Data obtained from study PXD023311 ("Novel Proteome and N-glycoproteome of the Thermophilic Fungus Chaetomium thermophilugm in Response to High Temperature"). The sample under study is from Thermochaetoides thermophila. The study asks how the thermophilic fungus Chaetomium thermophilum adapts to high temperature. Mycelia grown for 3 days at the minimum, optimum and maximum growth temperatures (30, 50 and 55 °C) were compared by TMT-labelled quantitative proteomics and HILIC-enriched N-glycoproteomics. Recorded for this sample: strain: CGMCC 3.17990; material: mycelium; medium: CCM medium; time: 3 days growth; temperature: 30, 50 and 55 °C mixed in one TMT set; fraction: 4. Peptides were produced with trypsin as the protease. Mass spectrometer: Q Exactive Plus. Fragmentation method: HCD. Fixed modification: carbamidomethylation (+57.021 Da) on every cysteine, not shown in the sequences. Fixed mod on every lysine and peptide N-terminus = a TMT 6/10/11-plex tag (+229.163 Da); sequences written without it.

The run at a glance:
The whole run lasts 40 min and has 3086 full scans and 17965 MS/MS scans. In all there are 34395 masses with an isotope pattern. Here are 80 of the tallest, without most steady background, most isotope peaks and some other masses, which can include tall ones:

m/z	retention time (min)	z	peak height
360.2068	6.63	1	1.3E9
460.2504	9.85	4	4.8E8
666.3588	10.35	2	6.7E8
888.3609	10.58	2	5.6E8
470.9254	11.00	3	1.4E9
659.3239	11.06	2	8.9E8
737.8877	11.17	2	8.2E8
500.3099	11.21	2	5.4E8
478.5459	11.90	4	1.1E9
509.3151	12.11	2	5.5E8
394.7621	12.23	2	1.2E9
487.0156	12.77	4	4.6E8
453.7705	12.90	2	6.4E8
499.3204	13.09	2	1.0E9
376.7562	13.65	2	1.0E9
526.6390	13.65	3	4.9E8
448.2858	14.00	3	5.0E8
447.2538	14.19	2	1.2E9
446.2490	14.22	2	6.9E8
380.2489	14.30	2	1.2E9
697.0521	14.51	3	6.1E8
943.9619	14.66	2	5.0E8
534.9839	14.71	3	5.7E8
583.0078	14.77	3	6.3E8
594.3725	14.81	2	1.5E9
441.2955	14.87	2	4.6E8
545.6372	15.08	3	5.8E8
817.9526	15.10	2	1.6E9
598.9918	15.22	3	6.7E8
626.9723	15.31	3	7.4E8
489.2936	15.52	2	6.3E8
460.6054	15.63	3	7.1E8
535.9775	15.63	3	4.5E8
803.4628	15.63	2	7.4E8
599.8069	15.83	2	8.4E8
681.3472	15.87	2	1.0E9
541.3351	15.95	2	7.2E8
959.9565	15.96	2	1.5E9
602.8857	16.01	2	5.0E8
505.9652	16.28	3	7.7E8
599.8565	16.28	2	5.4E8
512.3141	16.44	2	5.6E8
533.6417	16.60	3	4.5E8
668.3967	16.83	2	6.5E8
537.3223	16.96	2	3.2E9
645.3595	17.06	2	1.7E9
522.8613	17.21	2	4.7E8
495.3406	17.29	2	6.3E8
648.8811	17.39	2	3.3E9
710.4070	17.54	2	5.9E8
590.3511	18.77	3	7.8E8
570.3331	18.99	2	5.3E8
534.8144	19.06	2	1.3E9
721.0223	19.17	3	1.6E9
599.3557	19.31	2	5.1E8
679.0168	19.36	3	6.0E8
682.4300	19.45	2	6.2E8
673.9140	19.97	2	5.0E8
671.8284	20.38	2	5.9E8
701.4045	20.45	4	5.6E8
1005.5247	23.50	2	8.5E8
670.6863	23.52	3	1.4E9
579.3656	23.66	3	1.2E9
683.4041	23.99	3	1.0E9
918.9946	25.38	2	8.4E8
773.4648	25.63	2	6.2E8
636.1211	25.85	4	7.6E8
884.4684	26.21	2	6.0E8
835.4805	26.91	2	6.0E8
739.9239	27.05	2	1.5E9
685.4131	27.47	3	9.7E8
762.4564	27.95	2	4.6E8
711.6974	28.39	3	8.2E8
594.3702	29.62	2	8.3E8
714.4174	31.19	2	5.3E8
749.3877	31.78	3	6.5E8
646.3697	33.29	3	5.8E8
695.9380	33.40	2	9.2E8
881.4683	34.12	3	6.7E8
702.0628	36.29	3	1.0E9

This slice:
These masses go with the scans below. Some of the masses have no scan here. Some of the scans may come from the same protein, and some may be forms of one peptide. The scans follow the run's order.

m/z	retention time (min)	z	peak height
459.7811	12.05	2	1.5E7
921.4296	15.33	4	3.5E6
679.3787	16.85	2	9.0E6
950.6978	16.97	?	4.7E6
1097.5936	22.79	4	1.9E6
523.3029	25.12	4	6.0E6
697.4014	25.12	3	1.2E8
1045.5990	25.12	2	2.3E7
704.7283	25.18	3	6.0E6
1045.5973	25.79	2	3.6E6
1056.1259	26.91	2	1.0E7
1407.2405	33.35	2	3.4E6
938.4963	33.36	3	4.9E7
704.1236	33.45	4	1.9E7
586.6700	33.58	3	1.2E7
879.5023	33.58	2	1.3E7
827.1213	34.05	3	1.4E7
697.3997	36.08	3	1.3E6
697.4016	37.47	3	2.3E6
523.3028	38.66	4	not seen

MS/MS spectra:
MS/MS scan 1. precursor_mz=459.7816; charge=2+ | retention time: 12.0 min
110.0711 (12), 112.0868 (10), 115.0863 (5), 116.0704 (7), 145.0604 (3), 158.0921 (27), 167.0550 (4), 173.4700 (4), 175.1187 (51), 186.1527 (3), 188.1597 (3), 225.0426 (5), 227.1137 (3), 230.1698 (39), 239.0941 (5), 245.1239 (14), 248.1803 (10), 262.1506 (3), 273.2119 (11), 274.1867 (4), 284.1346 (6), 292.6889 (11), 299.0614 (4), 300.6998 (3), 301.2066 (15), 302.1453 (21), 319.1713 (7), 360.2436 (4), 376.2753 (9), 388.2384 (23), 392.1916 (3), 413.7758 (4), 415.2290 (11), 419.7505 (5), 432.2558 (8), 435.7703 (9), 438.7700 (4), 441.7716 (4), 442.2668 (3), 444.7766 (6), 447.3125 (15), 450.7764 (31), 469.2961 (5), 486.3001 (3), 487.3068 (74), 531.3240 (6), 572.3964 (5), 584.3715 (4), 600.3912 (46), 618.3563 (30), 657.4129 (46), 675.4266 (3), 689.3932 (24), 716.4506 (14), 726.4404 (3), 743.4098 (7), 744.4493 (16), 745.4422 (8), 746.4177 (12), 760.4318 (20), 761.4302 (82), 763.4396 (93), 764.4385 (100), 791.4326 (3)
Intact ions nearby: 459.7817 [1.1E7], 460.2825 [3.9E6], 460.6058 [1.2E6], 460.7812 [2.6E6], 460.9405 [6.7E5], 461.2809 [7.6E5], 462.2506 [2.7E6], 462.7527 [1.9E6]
Match: ASVLGSR (99%)
From: Large ribosomal subunit protein bL21m (CTHT_0009050, G0S078, Chaetomium thermophilum)
Labelled peaks: 112.0868 (imm. R-NH3), 145.0604 (int. GS), 158.0921 (y1-NH3), 175.1187 (y1), 230.1698 (cleaved tag), 245.1239 (y2-NH3), 262.1506 (y2), 273.2119 (a1), 301.2066 (b1), 302.1453 (y3-NH3), 319.1713 (y3), 360.2436 (a2), 388.2384 (b2), 415.2290 (y4-NH3), 432.2558 (y4), 450.7764 (p-H2O++), 469.2961 (b3-H2O), 487.3068 (b3), 531.3240 (y5), 572.3964 (a4), 600.3912 (b4), 618.3563 (y6), 657.4129 (b5), 716.4506 (a6), 726.4404 (b6-H2O), 744.4493 (b6)

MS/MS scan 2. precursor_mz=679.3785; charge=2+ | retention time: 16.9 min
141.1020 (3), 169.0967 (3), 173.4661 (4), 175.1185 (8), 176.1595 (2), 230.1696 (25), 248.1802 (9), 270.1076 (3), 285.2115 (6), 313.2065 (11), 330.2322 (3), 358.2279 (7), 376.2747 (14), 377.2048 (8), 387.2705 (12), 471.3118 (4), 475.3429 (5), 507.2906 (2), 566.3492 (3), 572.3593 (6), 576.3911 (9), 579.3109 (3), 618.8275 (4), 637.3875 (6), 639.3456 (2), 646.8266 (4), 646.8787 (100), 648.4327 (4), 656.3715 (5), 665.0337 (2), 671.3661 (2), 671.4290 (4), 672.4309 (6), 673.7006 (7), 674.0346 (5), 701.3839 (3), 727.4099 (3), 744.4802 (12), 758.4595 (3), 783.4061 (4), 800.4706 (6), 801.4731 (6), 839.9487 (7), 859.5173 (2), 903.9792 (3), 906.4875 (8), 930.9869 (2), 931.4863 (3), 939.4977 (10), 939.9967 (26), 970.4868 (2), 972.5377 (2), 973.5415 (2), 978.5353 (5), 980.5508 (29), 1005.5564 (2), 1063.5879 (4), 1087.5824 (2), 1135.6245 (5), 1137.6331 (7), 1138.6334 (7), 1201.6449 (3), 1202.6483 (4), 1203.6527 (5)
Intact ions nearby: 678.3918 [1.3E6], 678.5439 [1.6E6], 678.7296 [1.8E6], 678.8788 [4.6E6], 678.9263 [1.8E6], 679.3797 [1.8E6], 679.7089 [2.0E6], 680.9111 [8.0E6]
Match: M[+15.9949]PGVAPGDVLR via the M+1 peak (99%)
From: Large ribosomal subunit protein bL21m (CTHT_0009050, G0S078, Chaetomium thermophilum)
Labelled peaks: 175.1185 (y1), 230.1696 (cleaved tag), 377.2048 (b1), 387.2705 (y3), 566.3492 (b4-CH4SO), 637.3875 (b5-CH4SO), 639.3456 (y6-NH3), 646.8787 (p-CH4SO++), 656.3715 (y6), 701.3839 (b5), 727.4099 (y7), 906.4875 (b8-CH4SO), 970.4868 (b8), 980.5508 (y10), 1005.5564 (b9-CH4SO)

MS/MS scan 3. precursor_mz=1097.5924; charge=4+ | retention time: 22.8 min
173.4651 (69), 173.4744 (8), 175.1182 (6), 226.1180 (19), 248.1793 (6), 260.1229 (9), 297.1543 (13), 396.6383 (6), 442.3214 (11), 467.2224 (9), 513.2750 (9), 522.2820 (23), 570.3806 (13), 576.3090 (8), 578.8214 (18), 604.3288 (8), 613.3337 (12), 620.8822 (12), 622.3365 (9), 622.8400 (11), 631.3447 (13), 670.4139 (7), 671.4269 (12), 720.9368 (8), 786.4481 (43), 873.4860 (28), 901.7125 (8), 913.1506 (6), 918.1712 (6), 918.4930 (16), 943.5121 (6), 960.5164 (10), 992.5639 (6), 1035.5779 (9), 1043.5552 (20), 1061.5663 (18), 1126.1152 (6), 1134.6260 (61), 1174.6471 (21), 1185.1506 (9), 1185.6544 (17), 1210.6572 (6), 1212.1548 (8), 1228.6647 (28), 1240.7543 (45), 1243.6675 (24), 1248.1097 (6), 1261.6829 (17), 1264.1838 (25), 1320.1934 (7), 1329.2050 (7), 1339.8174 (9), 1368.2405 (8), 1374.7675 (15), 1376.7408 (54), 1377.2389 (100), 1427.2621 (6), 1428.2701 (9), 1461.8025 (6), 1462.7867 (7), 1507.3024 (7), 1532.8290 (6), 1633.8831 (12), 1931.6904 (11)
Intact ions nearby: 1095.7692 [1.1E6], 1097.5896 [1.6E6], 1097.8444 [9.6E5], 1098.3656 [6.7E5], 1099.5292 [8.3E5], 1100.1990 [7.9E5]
Match: LVQTN[+0.9840]SSTISISATPQASTPTSSQQQATVPKPLSQSVR via the M+2 peak (90%)
From: Large ribosomal subunit protein bL21m (CTHT_0009050, G0S078, Chaetomium thermophilum)
Labelled peaks: 175.1182 (y1), 226.1180 (int. PQ), 260.1229 (int. SAT), 297.1543 (int. PQA), 442.3214 (b2), 570.3806 (b3), 576.3090 (y5), 620.8822 (y9++), 670.4139 (y10++), 671.4269 (b4), 720.9368 (y11++), 786.4481 (b5), 873.4860 (b6), 960.5164 (b7), 1035.5779 (y17++), 1043.5552 (b8-H2O), 1061.5663 (b8), 1126.1152 (y19-NH3++), 1134.6260 (y19++), 1174.6471 (b9), 1185.1506 (y20++), 1185.6544 (y20++ isotope), 1228.6647 (y21++), 1240.7543 (y9), 1243.6675 (b10-H2O), 1261.6829 (b10), 1264.1838 (y22++), 1339.8174 (y10), 1374.7675 (b11), 1376.7408 (y24++), 1377.2389 (y24++ isotope), 1427.2621 (y25++), 1461.8025 (b12), 1462.7867 (y26++), 1532.8290 (b13), 1633.8831 (b14)

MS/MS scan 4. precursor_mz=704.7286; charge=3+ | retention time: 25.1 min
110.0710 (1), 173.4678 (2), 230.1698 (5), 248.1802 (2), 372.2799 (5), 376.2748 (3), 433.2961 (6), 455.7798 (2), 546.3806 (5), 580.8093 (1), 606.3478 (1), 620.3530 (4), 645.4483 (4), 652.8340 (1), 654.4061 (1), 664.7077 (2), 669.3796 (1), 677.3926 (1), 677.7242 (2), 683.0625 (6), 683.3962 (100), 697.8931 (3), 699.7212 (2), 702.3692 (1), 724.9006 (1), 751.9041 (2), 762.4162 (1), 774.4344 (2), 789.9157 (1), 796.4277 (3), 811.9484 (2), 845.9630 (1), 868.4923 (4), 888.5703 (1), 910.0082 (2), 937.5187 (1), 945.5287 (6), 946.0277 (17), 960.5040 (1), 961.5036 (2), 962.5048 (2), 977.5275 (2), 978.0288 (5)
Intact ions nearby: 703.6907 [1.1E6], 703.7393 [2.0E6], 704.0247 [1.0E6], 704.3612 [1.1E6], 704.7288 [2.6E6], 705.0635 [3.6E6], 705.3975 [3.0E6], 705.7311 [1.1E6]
Match: M[+15.9949]IVENAGLEGSVVIGK with a sodium ion in place of a proton (+21.982 Da) (unlocalised) (40%)
From: Mitochondrial heat shock protein 60-like protein (CTHT_0006080, G0RYB3, Chaetomium thermophilum), if the peptide is right
Labelled peaks: 230.1698 (cleaved tag), 376.2748 (y1), 433.2961 (y2), 546.3806 (y3), 645.4483 (y4), 654.4061 (b4-CH4SO), 683.3962 (p-CH4SO+++), 697.8931 (y12++), 762.4162 (y13++), 811.9484 (y14++), 868.4923 (y15++), 888.5703 (y7), 960.5040 (b7)

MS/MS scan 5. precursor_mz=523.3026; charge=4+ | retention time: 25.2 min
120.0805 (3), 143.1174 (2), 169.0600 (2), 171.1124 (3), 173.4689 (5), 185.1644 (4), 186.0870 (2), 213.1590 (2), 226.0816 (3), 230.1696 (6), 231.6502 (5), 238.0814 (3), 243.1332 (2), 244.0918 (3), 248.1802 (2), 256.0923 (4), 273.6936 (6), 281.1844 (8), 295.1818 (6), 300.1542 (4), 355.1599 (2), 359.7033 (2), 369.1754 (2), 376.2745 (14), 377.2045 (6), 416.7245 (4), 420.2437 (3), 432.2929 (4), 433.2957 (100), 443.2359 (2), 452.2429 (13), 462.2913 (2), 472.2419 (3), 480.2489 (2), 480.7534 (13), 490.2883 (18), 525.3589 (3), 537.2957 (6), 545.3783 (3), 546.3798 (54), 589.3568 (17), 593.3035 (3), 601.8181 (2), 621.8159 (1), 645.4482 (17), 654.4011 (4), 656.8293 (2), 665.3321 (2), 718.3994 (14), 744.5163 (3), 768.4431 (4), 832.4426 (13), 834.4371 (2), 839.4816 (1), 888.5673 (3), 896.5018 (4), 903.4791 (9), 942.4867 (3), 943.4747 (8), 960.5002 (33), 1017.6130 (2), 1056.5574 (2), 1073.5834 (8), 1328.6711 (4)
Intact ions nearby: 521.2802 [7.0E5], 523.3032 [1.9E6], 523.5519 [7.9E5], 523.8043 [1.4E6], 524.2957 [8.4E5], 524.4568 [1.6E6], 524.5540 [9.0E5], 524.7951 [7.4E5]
Match: M[+15.9949]IVENAGLEGSVVIGK (99%)
From: Mitochondrial heat shock protein 60-like protein (CTHT_0006080, G0RYB3, Chaetomium thermophilum)
Labelled peaks: 143.1174 (int. GL-CO), 171.1124 (int. GL), 185.1644 (int. IV-CO), 186.0870 (int. NA), 213.1590 (int. IV), 226.0816 (int. EN-H2O), 230.1696 (cleaved tag), 243.1332 (int. LE), 244.0918 (int. EN), 273.6936 (y3++), 300.1542 (int. GLE), 376.2745 (y1), 377.2045 (b1), 433.2957 (y2), 462.2913 (a2), 490.2883 (b2), 525.3589 (b3-CH4SO), 546.3798 (y3), 589.3568 (b3), 645.4482 (y4), 654.4011 (b4-CH4SO), 718.3994 (b4), 744.5163 (y5), 768.4431 (b5-CH4SO), 832.4426 (b5), 839.4816 (b6-CH4SO), 888.5673 (y7), 896.5018 (b7-CH4SO), 903.4791 (b6), 942.4867 (b7-H2O), 943.4747 (b7-NH3), 960.5002 (b7), 1017.6130 (y8), 1056.5574 (b8-NH3), 1073.5834 (b8), 1328.6711 (b11-H2O)

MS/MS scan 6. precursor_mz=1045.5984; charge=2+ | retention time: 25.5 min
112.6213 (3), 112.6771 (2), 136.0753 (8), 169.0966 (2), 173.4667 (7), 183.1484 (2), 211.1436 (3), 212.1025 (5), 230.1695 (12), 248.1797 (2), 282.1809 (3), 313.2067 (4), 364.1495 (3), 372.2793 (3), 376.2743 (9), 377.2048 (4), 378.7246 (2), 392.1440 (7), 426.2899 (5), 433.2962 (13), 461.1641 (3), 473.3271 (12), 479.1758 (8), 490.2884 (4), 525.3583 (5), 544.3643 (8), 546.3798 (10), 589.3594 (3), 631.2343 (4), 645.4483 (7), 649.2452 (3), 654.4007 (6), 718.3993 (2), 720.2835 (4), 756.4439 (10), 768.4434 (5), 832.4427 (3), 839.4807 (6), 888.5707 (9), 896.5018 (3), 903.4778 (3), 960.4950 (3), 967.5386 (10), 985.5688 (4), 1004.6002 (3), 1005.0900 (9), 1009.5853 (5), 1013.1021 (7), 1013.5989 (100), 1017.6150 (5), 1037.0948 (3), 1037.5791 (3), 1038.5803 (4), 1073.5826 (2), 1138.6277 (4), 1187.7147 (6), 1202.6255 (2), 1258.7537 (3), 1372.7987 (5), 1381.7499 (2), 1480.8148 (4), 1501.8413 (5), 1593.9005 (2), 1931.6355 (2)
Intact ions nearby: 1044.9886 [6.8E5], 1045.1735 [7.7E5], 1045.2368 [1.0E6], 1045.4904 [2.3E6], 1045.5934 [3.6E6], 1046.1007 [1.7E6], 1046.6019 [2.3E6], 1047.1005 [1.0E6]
Same neutral mass as scan 5, in a different charge state and at about the same time. The peaks in common include that scan's b7, b8, y1, y2, y3, y4, y7 and y8.
Match: M[+15.9949]IVENAGLEGSVVIGK (99%)
From: Mitochondrial heat shock protein 60-like protein (CTHT_0006080, G0RYB3, Chaetomium thermophilum)
Labelled peaks: 230.1695 (cleaved tag), 376.2743 (y1), 377.2048 (b1), 426.2899 (b2-CH4SO), 433.2962 (y2), 490.2884 (b2), 525.3583 (b3-CH4SO), 546.3798 (y3), 589.3594 (b3), 645.4483 (y4), 654.4007 (b4-CH4SO), 718.3993 (b4), 768.4434 (b5-CH4SO), 832.4427 (b5), 839.4807 (b6-CH4SO), 888.5707 (y7), 896.5018 (b7-CH4SO), 903.4778 (b6), 960.4950 (b7), 1009.5853 (b8-CH4SO), 1013.5989 (p-CH4SO++), 1017.6150 (y8), 1073.5826 (b8), 1138.6277 (b9-CH4SO), 1187.7147 (y10), 1202.6255 (b9), 1258.7537 (y11), 1372.7987 (y12), 1381.7499 (b12-CH4SO), 1480.8148 (b13-CH4SO), 1501.8413 (y13), 1593.9005 (b14-CH4SO)

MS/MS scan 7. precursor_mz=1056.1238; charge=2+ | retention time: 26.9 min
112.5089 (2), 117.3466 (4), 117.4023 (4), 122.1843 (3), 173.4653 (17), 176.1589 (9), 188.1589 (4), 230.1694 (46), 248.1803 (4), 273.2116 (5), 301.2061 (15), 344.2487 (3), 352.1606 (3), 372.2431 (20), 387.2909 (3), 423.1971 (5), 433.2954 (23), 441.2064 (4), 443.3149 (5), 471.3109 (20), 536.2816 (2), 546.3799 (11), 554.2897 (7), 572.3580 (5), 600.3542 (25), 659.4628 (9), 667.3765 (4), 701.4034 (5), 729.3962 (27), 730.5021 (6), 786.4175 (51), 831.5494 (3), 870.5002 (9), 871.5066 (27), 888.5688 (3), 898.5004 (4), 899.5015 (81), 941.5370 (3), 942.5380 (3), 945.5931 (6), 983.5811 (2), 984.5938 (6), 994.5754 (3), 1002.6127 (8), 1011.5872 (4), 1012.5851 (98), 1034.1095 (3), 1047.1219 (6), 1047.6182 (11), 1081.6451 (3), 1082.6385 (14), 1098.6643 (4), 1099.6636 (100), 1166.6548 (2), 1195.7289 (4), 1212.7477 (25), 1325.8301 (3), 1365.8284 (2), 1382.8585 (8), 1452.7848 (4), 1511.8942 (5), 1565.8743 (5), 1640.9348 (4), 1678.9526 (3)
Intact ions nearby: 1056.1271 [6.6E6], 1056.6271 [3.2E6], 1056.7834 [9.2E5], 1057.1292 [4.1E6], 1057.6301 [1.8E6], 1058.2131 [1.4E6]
Match: unassigned

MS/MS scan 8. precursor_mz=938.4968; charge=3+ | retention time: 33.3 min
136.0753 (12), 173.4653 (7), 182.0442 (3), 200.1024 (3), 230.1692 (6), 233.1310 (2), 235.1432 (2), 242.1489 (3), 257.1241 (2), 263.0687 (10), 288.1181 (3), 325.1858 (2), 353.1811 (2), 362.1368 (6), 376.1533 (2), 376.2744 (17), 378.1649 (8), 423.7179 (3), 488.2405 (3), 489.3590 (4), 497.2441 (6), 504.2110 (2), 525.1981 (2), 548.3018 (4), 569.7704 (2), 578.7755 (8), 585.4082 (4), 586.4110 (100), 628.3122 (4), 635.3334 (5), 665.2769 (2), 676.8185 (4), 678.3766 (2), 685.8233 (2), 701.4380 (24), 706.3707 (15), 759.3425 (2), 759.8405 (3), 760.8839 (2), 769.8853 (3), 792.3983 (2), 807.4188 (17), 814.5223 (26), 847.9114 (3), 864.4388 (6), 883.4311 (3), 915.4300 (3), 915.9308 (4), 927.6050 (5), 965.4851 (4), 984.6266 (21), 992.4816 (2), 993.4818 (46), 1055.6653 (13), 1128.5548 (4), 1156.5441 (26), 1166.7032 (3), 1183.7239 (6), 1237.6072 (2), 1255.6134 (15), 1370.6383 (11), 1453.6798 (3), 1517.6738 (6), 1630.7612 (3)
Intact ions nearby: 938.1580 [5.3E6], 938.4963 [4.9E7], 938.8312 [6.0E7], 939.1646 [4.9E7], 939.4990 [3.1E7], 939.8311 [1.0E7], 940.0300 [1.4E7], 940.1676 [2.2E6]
Match: GFNSATGEYVDM[+15.9949]IQAGILDPLK (99%)
From: Mitochondrial heat shock protein 60-like protein (CTHT_0006080, G0RYB3, Chaetomium thermophilum)
Labelled peaks: 136.0753 (imm. Y), 200.1024 (int. QA), 230.1692 (cleaved tag), 242.1489 (int. IQ), 257.1241 (int. QAG), 263.0687 (int. DM[+15.9949]), 288.1181 (int. TGE), 362.1368 (int. VDM[+15.9949]), 376.1533 (int. DM[+15.9949]I), 376.2744 (y1), 378.1649 (int. YVD), 489.3590 (y2), 504.2110 (int. DM[+15.9949]IQ), 525.1981 (int. YVDM[+15.9949]), 548.3018 (b3), 586.4110 (y3), 635.3334 (b4), 678.3766 (a5), 701.4380 (y4), 706.3707 (b5), 807.4188 (b6), 814.5223 (y5), 864.4388 (b7), 927.6050 (y6), 965.4851 (a8), 984.6266 (y7), 993.4818 (b8), 1055.6653 (y8), 1128.5548 (a9), 1156.5441 (b9), 1166.7032 (y9-NH3), 1183.7239 (y9), 1237.6072 (b10-H2O), 1255.6134 (b10), 1370.6383 (b11), 1453.6798 (b12-CH4SO), 1517.6738 (b12), 1630.7612 (b13)

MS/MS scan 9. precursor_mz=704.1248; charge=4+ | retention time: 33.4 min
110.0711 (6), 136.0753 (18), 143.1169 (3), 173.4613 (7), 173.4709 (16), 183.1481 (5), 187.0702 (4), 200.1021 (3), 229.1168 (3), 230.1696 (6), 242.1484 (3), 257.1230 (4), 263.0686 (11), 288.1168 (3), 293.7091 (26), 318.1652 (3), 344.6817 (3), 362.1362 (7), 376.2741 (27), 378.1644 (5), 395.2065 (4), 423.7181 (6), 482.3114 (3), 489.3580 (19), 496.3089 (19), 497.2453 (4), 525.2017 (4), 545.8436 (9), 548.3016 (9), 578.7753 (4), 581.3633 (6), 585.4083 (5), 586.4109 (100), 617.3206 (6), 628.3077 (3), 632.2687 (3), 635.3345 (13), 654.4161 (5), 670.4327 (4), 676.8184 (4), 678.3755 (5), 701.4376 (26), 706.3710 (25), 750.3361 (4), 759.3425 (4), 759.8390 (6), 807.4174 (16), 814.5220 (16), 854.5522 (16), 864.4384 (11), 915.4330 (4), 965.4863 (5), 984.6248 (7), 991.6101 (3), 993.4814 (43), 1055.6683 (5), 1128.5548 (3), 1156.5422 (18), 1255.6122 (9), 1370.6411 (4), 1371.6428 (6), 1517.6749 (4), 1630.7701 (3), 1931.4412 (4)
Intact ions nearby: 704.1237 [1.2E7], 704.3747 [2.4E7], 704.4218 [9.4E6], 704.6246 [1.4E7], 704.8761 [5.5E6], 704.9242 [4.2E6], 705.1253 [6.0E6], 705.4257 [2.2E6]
Same neutral mass as scan 8, in a different charge state and at about the same time. The peaks in common include that scan's b13, y1, y2, y3, y4, y5, y7 and y8.
Match: GFNSATGEYVDM[+15.9949]IQAGILDPLK (99%)
From: Mitochondrial heat shock protein 60-like protein (CTHT_0006080, G0RYB3, Chaetomium thermophilum)
Labelled peaks: 136.0753 (imm. Y), 187.0702 (int. GE), 200.1021 (int. QA), 229.1168 (int. LD), 230.1696 (cleaved tag), 242.1484 (int. IQ), 257.1230 (int. QAG), 263.0686 (int. DM[+15.9949]), 288.1168 (int. TGE), 293.7091 (y3++), 362.1362 (int. VDM[+15.9949]), 376.2741 (y1), 378.1644 (int. YVD), 489.3580 (y2), 525.2017 (int. YVDM[+15.9949]), 548.3016 (b3), 586.4109 (y3), 617.3206 (b4-H2O), 635.3345 (b4), 678.3755 (a5), 701.4376 (y4), 706.3710 (b5), 807.4174 (b6), 814.5220 (y5), 864.4384 (b7), 965.4863 (a8), 984.6248 (y7), 993.4814 (b8), 1055.6683 (y8), 1128.5548 (a9), 1156.5422 (b9), 1255.6122 (b10), 1370.6411 (b11), 1371.6428 (b11 isotope), 1517.6749 (b12), 1630.7701 (b13)

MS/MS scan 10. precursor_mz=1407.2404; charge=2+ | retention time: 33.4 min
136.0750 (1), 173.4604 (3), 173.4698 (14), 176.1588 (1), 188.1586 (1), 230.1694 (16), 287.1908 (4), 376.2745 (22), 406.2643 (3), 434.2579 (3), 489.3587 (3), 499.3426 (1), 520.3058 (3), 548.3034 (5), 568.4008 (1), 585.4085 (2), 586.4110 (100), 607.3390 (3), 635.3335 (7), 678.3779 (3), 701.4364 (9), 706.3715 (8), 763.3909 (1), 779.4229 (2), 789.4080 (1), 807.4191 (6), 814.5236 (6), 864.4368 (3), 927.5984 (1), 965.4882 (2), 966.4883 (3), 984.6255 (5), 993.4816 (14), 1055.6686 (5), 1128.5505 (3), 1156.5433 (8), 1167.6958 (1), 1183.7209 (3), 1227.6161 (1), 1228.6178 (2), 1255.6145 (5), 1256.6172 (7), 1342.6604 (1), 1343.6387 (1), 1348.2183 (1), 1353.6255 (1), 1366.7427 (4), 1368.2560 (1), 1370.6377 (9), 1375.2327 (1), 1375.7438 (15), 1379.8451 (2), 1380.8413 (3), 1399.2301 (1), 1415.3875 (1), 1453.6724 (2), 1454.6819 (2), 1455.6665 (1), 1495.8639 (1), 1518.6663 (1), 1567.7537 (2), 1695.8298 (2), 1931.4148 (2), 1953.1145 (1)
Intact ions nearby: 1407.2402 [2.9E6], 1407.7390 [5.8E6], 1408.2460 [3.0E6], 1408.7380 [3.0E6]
Same neutral mass as scan 8, at another charge and at about the same time. The peaks in common include scan 8's y2, y3, y4, y5, y6, y7, y8 and y9.
Match: GFNSATGEYVDM[+15.9949]IQAGILDPLK (99%)
From: Mitochondrial heat shock protein 60-like protein (CTHT_0006080, G0RYB3, Chaetomium thermophilum)
Labelled peaks: 136.0750 (imm. Y), 230.1694 (cleaved tag), 287.1908 (b1), 376.2745 (y1), 406.2643 (a2), 434.2579 (b2), 489.3587 (y2), 520.3058 (a3), 548.3034 (b3), 568.4008 (y3-H2O), 586.4110 (y3), 607.3390 (a4), 635.3335 (b4), 678.3779 (a5), 701.4364 (y4), 706.3715 (b5), 779.4229 (a6), 789.4080 (b6-H2O), 807.4191 (b6), 814.5236 (y5), 864.4368 (b7), 927.5984 (y6), 965.4882 (a8), 966.4883 (a8 isotope), 984.6255 (y7), 993.4816 (b8), 1055.6686 (y8), 1128.5505 (a9), 1156.5433 (b9), 1183.7209 (y9), 1227.6161 (a10), 1228.6178 (a10 isotope), 1255.6145 (b10), 1256.6172 (b10 isotope), 1370.6377 (b11), 1375.2327 (p-CH4SO++), 1379.8451 (y11-CH4SO), 1453.6724 (b12-CH4SO), 1454.6819 (b12-CH4SO isotope)

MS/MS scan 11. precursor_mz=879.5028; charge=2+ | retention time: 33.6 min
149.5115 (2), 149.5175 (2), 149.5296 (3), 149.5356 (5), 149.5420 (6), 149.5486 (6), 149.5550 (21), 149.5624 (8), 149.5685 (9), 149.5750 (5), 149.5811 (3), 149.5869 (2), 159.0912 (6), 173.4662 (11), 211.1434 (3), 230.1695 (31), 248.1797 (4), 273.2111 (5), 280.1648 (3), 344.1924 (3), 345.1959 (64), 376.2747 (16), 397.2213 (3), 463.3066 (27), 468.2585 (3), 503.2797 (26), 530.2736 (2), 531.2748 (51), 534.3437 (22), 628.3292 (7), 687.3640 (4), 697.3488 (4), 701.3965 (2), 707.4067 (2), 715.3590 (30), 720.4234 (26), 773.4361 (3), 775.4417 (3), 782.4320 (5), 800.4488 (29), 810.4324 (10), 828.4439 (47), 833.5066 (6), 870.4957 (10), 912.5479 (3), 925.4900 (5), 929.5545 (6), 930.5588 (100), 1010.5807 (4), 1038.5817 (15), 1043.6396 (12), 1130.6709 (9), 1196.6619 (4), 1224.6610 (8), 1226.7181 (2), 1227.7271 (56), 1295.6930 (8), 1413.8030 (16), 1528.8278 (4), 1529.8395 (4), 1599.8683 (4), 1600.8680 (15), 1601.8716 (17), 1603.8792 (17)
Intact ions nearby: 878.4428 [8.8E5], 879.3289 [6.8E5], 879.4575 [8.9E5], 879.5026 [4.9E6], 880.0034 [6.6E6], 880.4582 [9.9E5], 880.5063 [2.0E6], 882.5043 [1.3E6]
Match: DWPSLPLWASK (99%)
From: NmrA-like domain-containing protein (CTHT_0062230, G0SE31, Chaetomium thermophilum)
Labelled peaks: 159.0912 (imm. W), 211.1434 (int. LP), 230.1695 (cleaved tag), 345.1959 (b1), 376.2747 (y1), 397.2213 (int. PLW), 463.3066 (y2), 468.2585 (int. PLWA), 503.2797 (a2), 531.2748 (b2), 534.3437 (y3), 628.3292 (b3), 687.3640 (a4), 697.3488 (b4-H2O), 707.4067 (y10++), 715.3590 (b4), 720.4234 (y4), 800.4488 (a5), 810.4324 (b5-H2O), 828.4439 (b5), 833.5066 (y5), 870.4957 (p-H2O++), 912.5479 (y6-H2O), 925.4900 (b6), 930.5588 (y6), 1010.5807 (a7), 1038.5817 (b7), 1043.6396 (y7), 1130.6709 (y8), 1196.6619 (a8), 1224.6610 (b8), 1227.7271 (y9), 1295.6930 (b9), 1413.8030 (y10)

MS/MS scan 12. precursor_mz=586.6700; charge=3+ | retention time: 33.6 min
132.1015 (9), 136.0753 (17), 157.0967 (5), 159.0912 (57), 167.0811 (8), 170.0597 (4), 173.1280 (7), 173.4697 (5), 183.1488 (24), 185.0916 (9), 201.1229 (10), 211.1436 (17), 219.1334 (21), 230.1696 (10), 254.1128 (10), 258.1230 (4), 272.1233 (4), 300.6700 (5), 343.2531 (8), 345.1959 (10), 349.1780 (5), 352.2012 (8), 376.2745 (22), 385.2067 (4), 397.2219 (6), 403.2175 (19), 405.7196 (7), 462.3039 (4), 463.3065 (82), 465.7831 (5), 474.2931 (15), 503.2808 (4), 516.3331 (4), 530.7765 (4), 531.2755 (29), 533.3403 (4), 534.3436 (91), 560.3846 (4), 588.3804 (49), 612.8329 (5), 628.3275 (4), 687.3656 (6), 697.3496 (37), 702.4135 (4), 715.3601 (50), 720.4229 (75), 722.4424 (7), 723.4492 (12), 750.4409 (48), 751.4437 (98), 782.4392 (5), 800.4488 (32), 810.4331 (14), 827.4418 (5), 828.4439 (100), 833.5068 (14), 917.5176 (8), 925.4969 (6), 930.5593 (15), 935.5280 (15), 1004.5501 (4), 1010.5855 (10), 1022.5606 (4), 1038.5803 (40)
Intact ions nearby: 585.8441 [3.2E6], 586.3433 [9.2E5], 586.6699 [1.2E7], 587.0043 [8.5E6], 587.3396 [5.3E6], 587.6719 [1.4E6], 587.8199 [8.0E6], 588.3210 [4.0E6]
The same neutral mass as scan 11, at another charge and at about the same time. Shared peaks include that scan's b6, b7, y1, y2, y3, y4, y5 and y6.
Match: DWPSLPLWASK (99%)
From: NmrA-like domain-containing protein (CTHT_0062230, G0SE31, Chaetomium thermophilum)
Labelled peaks: 157.0967 (int. PS-CO), 159.0912 (imm. W), 167.0811 (int. PS-H2O), 173.1280 (int. SL-CO), 183.1488 (int. LP-CO), 185.0916 (int. PS), 201.1229 (int. SL), 211.1436 (int. LP), 230.1696 (cleaved tag), 258.1230 (int. WA), 345.1959 (b1), 352.2012 (y4-NH3++), 376.2745 (y1), 397.2219 (int. PLW), 463.3065 (y2), 465.7831 (y6++), 503.2808 (a2), 516.3331 (y3-H2O), 531.2755 (b2), 534.3436 (y3), 628.3275 (b3), 687.3656 (a4), 697.3496 (b4-H2O), 702.4135 (y4-H2O), 715.3601 (b4), 720.4229 (y4), 800.4488 (a5), 810.4331 (b5-H2O), 828.4439 (b5), 833.5068 (y5), 925.4969 (b6), 930.5593 (y6), 1010.5855 (a7), 1038.5803 (b7)

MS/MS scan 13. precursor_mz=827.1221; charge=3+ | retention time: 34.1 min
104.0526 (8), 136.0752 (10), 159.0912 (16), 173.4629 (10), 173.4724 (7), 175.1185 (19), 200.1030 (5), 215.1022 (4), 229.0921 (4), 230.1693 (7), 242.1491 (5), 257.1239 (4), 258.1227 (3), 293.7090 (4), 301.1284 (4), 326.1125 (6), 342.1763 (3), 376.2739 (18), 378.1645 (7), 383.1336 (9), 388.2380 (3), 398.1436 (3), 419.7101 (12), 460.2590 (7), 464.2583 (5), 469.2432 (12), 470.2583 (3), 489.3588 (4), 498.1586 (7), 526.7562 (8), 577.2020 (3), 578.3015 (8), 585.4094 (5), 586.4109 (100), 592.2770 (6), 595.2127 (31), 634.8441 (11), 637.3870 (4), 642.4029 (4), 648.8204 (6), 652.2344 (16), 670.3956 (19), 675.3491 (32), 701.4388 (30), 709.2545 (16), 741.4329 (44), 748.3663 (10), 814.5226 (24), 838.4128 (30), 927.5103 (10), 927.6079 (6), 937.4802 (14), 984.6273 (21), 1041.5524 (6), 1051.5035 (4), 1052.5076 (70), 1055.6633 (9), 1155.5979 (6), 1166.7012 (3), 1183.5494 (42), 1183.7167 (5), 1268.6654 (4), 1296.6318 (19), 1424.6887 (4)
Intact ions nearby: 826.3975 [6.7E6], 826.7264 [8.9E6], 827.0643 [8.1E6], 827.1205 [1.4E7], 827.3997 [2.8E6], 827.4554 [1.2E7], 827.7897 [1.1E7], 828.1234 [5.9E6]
Against scan 10, the neutral mass is about 334.12 Da lighter. The peaks in common include scan 10's y2, y3, y4, y5, y6, y7, y8 and y9.
Match: SATGEYVDMIQAGILDPLK (99%)
From: Mitochondrial heat shock protein 60-like protein (CTHT_0006080, G0RYB3, Chaetomium thermophilum)
Labelled peaks: 104.0526 (imm. M), 136.0752 (imm. Y), 200.1030 (int. QA), 215.1022 (int. VD), 230.1693 (cleaved tag), 242.1491 (int. IQ), 257.1239 (int. QAG), 293.7090 (y3++), 376.2739 (y1), 378.1645 (int. YVD), 388.2380 (b2), 489.3588 (y2), 586.4109 (y3), 675.3491 (b5), 701.4388 (y4), 814.5226 (y5), 838.4128 (b6), 927.6079 (y6), 937.4802 (b7), 984.6273 (y7), 1052.5076 (b8), 1055.6633 (y8), 1166.7012 (y9-NH3), 1183.5494 (b9), 1183.7167 (y9), 1296.6318 (b10), 1424.6887 (b11)

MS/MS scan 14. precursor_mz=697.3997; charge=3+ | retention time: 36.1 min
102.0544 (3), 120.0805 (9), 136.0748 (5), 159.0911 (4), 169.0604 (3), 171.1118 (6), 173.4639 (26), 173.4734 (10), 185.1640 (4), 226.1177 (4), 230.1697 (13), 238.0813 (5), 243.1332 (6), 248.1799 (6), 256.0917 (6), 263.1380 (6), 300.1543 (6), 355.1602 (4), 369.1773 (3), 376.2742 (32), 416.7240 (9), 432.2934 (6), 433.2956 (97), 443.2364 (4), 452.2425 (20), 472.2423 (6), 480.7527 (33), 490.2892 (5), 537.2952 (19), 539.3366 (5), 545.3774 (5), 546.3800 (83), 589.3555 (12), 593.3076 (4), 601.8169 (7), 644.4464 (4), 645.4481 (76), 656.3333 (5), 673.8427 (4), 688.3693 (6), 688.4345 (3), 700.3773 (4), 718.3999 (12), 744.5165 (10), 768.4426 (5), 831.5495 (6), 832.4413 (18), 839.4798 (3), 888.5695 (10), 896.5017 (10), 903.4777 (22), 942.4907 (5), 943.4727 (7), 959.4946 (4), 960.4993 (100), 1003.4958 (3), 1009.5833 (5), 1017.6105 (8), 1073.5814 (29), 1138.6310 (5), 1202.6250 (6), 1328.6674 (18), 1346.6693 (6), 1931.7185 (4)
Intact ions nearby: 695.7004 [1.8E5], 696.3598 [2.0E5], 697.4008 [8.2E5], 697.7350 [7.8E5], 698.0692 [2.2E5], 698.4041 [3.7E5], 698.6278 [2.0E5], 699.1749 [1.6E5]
The same neutral mass as scan 5, at another charge, but 11 min later. The peaks in common include that scan's b8, y1, y2, y3, y4, y5, y7 and y8.
Match: M[+15.9949]IVENAGLEGSVVIGK (99%)
From: Mitochondrial heat shock protein 60-like protein (CTHT_0006080, G0RYB3, Chaetomium thermophilum)
Labelled peaks: 102.0544 (imm. E), 171.1118 (int. GL), 230.1697 (cleaved tag), 243.1332 (int. LE), 300.1543 (int. GLE), 376.2742 (y1), 433.2956 (y2), 490.2892 (b2), 546.3800 (y3), 589.3555 (b3), 645.4481 (y4), 718.3999 (b4), 744.5165 (y5), 768.4426 (b5-CH4SO), 831.5495 (y6), 832.4413 (b5), 839.4798 (b6-CH4SO), 888.5695 (y7), 896.5017 (b7-CH4SO), 903.4777 (b6), 942.4907 (b7-H2O), 943.4727 (b7-NH3), 960.4993 (b7), 1009.5833 (b8-CH4SO), 1017.6105 (y8), 1073.5814 (b8), 1138.6310 (b9-CH4SO), 1202.6250 (b9), 1328.6674 (b11-H2O), 1346.6693 (b11)

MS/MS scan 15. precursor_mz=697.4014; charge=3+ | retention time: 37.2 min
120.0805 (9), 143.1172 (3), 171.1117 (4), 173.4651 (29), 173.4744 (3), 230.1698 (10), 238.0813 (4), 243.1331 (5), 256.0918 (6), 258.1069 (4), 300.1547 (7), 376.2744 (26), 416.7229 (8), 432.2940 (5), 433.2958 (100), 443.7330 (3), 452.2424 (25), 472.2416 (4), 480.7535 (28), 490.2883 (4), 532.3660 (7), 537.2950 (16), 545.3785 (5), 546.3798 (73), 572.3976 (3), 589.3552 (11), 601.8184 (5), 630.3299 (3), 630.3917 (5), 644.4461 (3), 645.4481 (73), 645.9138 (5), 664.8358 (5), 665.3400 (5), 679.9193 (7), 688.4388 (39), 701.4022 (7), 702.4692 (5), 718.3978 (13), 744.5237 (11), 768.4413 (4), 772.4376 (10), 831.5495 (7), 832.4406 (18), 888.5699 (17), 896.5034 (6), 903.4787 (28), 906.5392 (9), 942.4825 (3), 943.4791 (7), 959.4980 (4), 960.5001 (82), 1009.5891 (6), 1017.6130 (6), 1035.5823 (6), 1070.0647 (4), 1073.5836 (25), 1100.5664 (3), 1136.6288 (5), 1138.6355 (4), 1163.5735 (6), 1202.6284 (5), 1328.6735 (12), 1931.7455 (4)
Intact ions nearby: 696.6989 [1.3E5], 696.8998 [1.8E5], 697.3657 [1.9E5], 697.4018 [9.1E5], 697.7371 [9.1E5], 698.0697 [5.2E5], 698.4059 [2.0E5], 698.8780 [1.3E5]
Same neutral mass as scan 6, at another charge, but 12 min later. Shared peaks include scan 6's b8, b9, y1, y2, y3, y4, y7 and y8.
Match: M[+15.9949]IVENAGLEGSVVIGK (99%)
From: Mitochondrial heat shock protein 60-like protein (CTHT_0006080, G0RYB3, Chaetomium thermophilum)
Labelled peaks: 143.1172 (int. GL-CO), 171.1117 (int. GL), 230.1698 (cleaved tag), 243.1331 (int. LE), 300.1547 (int. GLE), 376.2744 (y1), 433.2958 (y2), 490.2883 (b2), 546.3798 (y3), 589.3552 (b3), 645.4481 (y4), 718.3978 (b4), 768.4413 (b5-CH4SO), 831.5495 (y6), 832.4406 (b5), 888.5699 (y7), 896.5034 (b7-CH4SO), 903.4787 (b6), 942.4825 (b7-H2O), 943.4791 (b7-NH3), 960.5001 (b7), 1009.5891 (b8-CH4SO), 1017.6130 (y8), 1073.5836 (b8), 1138.6355 (b9-CH4SO), 1202.6284 (b9), 1328.6735 (b11-H2O)

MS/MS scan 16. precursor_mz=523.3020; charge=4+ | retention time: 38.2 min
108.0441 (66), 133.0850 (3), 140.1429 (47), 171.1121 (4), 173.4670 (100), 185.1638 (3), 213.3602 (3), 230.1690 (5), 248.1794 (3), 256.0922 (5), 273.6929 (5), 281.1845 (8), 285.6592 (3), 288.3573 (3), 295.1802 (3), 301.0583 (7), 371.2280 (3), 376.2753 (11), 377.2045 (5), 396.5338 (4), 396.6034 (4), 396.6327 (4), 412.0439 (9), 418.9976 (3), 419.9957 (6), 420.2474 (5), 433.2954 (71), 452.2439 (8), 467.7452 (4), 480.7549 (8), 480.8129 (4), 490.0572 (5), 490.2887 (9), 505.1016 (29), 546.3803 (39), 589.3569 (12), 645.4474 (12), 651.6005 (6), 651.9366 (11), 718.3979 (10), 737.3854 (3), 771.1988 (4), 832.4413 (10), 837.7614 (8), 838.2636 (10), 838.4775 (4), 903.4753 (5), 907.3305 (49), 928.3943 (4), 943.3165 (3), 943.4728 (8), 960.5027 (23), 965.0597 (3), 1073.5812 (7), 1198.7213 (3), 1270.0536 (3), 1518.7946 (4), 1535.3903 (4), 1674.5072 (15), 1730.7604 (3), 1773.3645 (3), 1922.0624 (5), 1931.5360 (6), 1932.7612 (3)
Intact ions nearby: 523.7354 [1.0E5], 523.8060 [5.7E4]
Same neutral mass as scan 14, in a different charge state, but 2 min later. The peaks in common include that scan's b5, b6, b7, b8, y1, y2, y3 and y4.
Match: M[+15.9949]IVENAGLEGSVVIGK (99%)
From: Mitochondrial heat shock protein 60-like protein (CTHT_0006080, G0RYB3, Chaetomium thermophilum)
Labelled peaks: 230.1690 (cleaved tag), 273.6929 (y3++), 376.2753 (y1), 377.2045 (b1), 433.2954 (y2), 490.2887 (b2), 546.3803 (y3), 589.3569 (b3), 645.4474 (y4), 718.3979 (b4), 832.4413 (b5), 903.4753 (b6), 943.4728 (b7-NH3), 960.5027 (b7), 1073.5812 (b8)

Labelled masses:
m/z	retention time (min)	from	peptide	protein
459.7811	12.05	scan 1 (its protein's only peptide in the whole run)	ASVLGSR	Large ribosomal subunit protein bL21m (G0S078) (rests on one peptide)
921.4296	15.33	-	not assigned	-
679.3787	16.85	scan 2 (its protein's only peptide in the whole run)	M[+15.9949]PGVAPGDVLR via the M+1 peak	Large ribosomal subunit protein bL21m (G0S078) (rests on one peptide)
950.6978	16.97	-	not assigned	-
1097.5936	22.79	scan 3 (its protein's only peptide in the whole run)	LVQTN[+0.9840]SSTISISATPQASTPTSSQQQATVPKPLSQSVR via the M+2 peak	Large ribosomal subunit protein bL21m (G0S078) (rests on one peptide)
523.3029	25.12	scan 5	M[+15.9949]IVENAGLEGSVVIGK	Mitochondrial heat shock protein 60-like protein (G0RYB3)
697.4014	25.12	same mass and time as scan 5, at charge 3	M[+15.9949]IVENAGLEGSVVIGK	Mitochondrial heat shock protein 60-like protein (G0RYB3)
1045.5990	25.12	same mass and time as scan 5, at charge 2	M[+15.9949]IVENAGLEGSVVIGK	Mitochondrial heat shock protein 60-like protein (G0RYB3)
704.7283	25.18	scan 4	M[+15.9949]IVENAGLEGSVVIGK with a sodium ion in place of a proton (+21.982 Da); the site is not settled (only a guess)	Mitochondrial heat shock protein 60-like protein (G0RYB3), if the peptide is right
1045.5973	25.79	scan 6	M[+15.9949]IVENAGLEGSVVIGK	Mitochondrial heat shock protein 60-like protein (G0RYB3)
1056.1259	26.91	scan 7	not assigned	-
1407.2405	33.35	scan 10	GFNSATGEYVDM[+15.9949]IQAGILDPLK	Mitochondrial heat shock protein 60-like protein (G0RYB3)
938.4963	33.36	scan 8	GFNSATGEYVDM[+15.9949]IQAGILDPLK	Mitochondrial heat shock protein 60-like protein (G0RYB3)
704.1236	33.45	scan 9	GFNSATGEYVDM[+15.9949]IQAGILDPLK	Mitochondrial heat shock protein 60-like protein (G0RYB3)
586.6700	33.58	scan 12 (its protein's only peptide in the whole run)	DWPSLPLWASK	NmrA-like domain-containing protein (G0SE31) (rests on one peptide)
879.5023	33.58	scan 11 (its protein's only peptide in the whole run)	DWPSLPLWASK	NmrA-like domain-containing protein (G0SE31) (rests on one peptide)
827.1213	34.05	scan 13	SATGEYVDMIQAGILDPLK	Mitochondrial heat shock protein 60-like protein (G0RYB3)
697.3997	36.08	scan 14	M[+15.9949]IVENAGLEGSVVIGK	Mitochondrial heat shock protein 60-like protein (G0RYB3)
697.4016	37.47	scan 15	M[+15.9949]IVENAGLEGSVVIGK	Mitochondrial heat shock protein 60-like protein (G0RYB3)
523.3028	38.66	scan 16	M[+15.9949]IVENAGLEGSVVIGK	Mitochondrial heat shock protein 60-like protein (G0RYB3)

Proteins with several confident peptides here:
- Scans 1, 2 and 3: 3 peptides of Large ribosomal subunit protein bL21m (CTHT_0009050, G0S078, Chaetomium thermophilum). These scans cover residues 65-102, 139-149 and 153-159 of its 229 residues.
- Scans 5, 6, 8, 9, 10, 13, 14, 15 and 16: 3 peptides of Mitochondrial heat shock protein 60-like protein (CTHT_0006080, G0RYB3, Chaetomium thermophilum). These scans cover residues 481-496 and 508-529 of its 575 residues. Scan 4 may belong here too.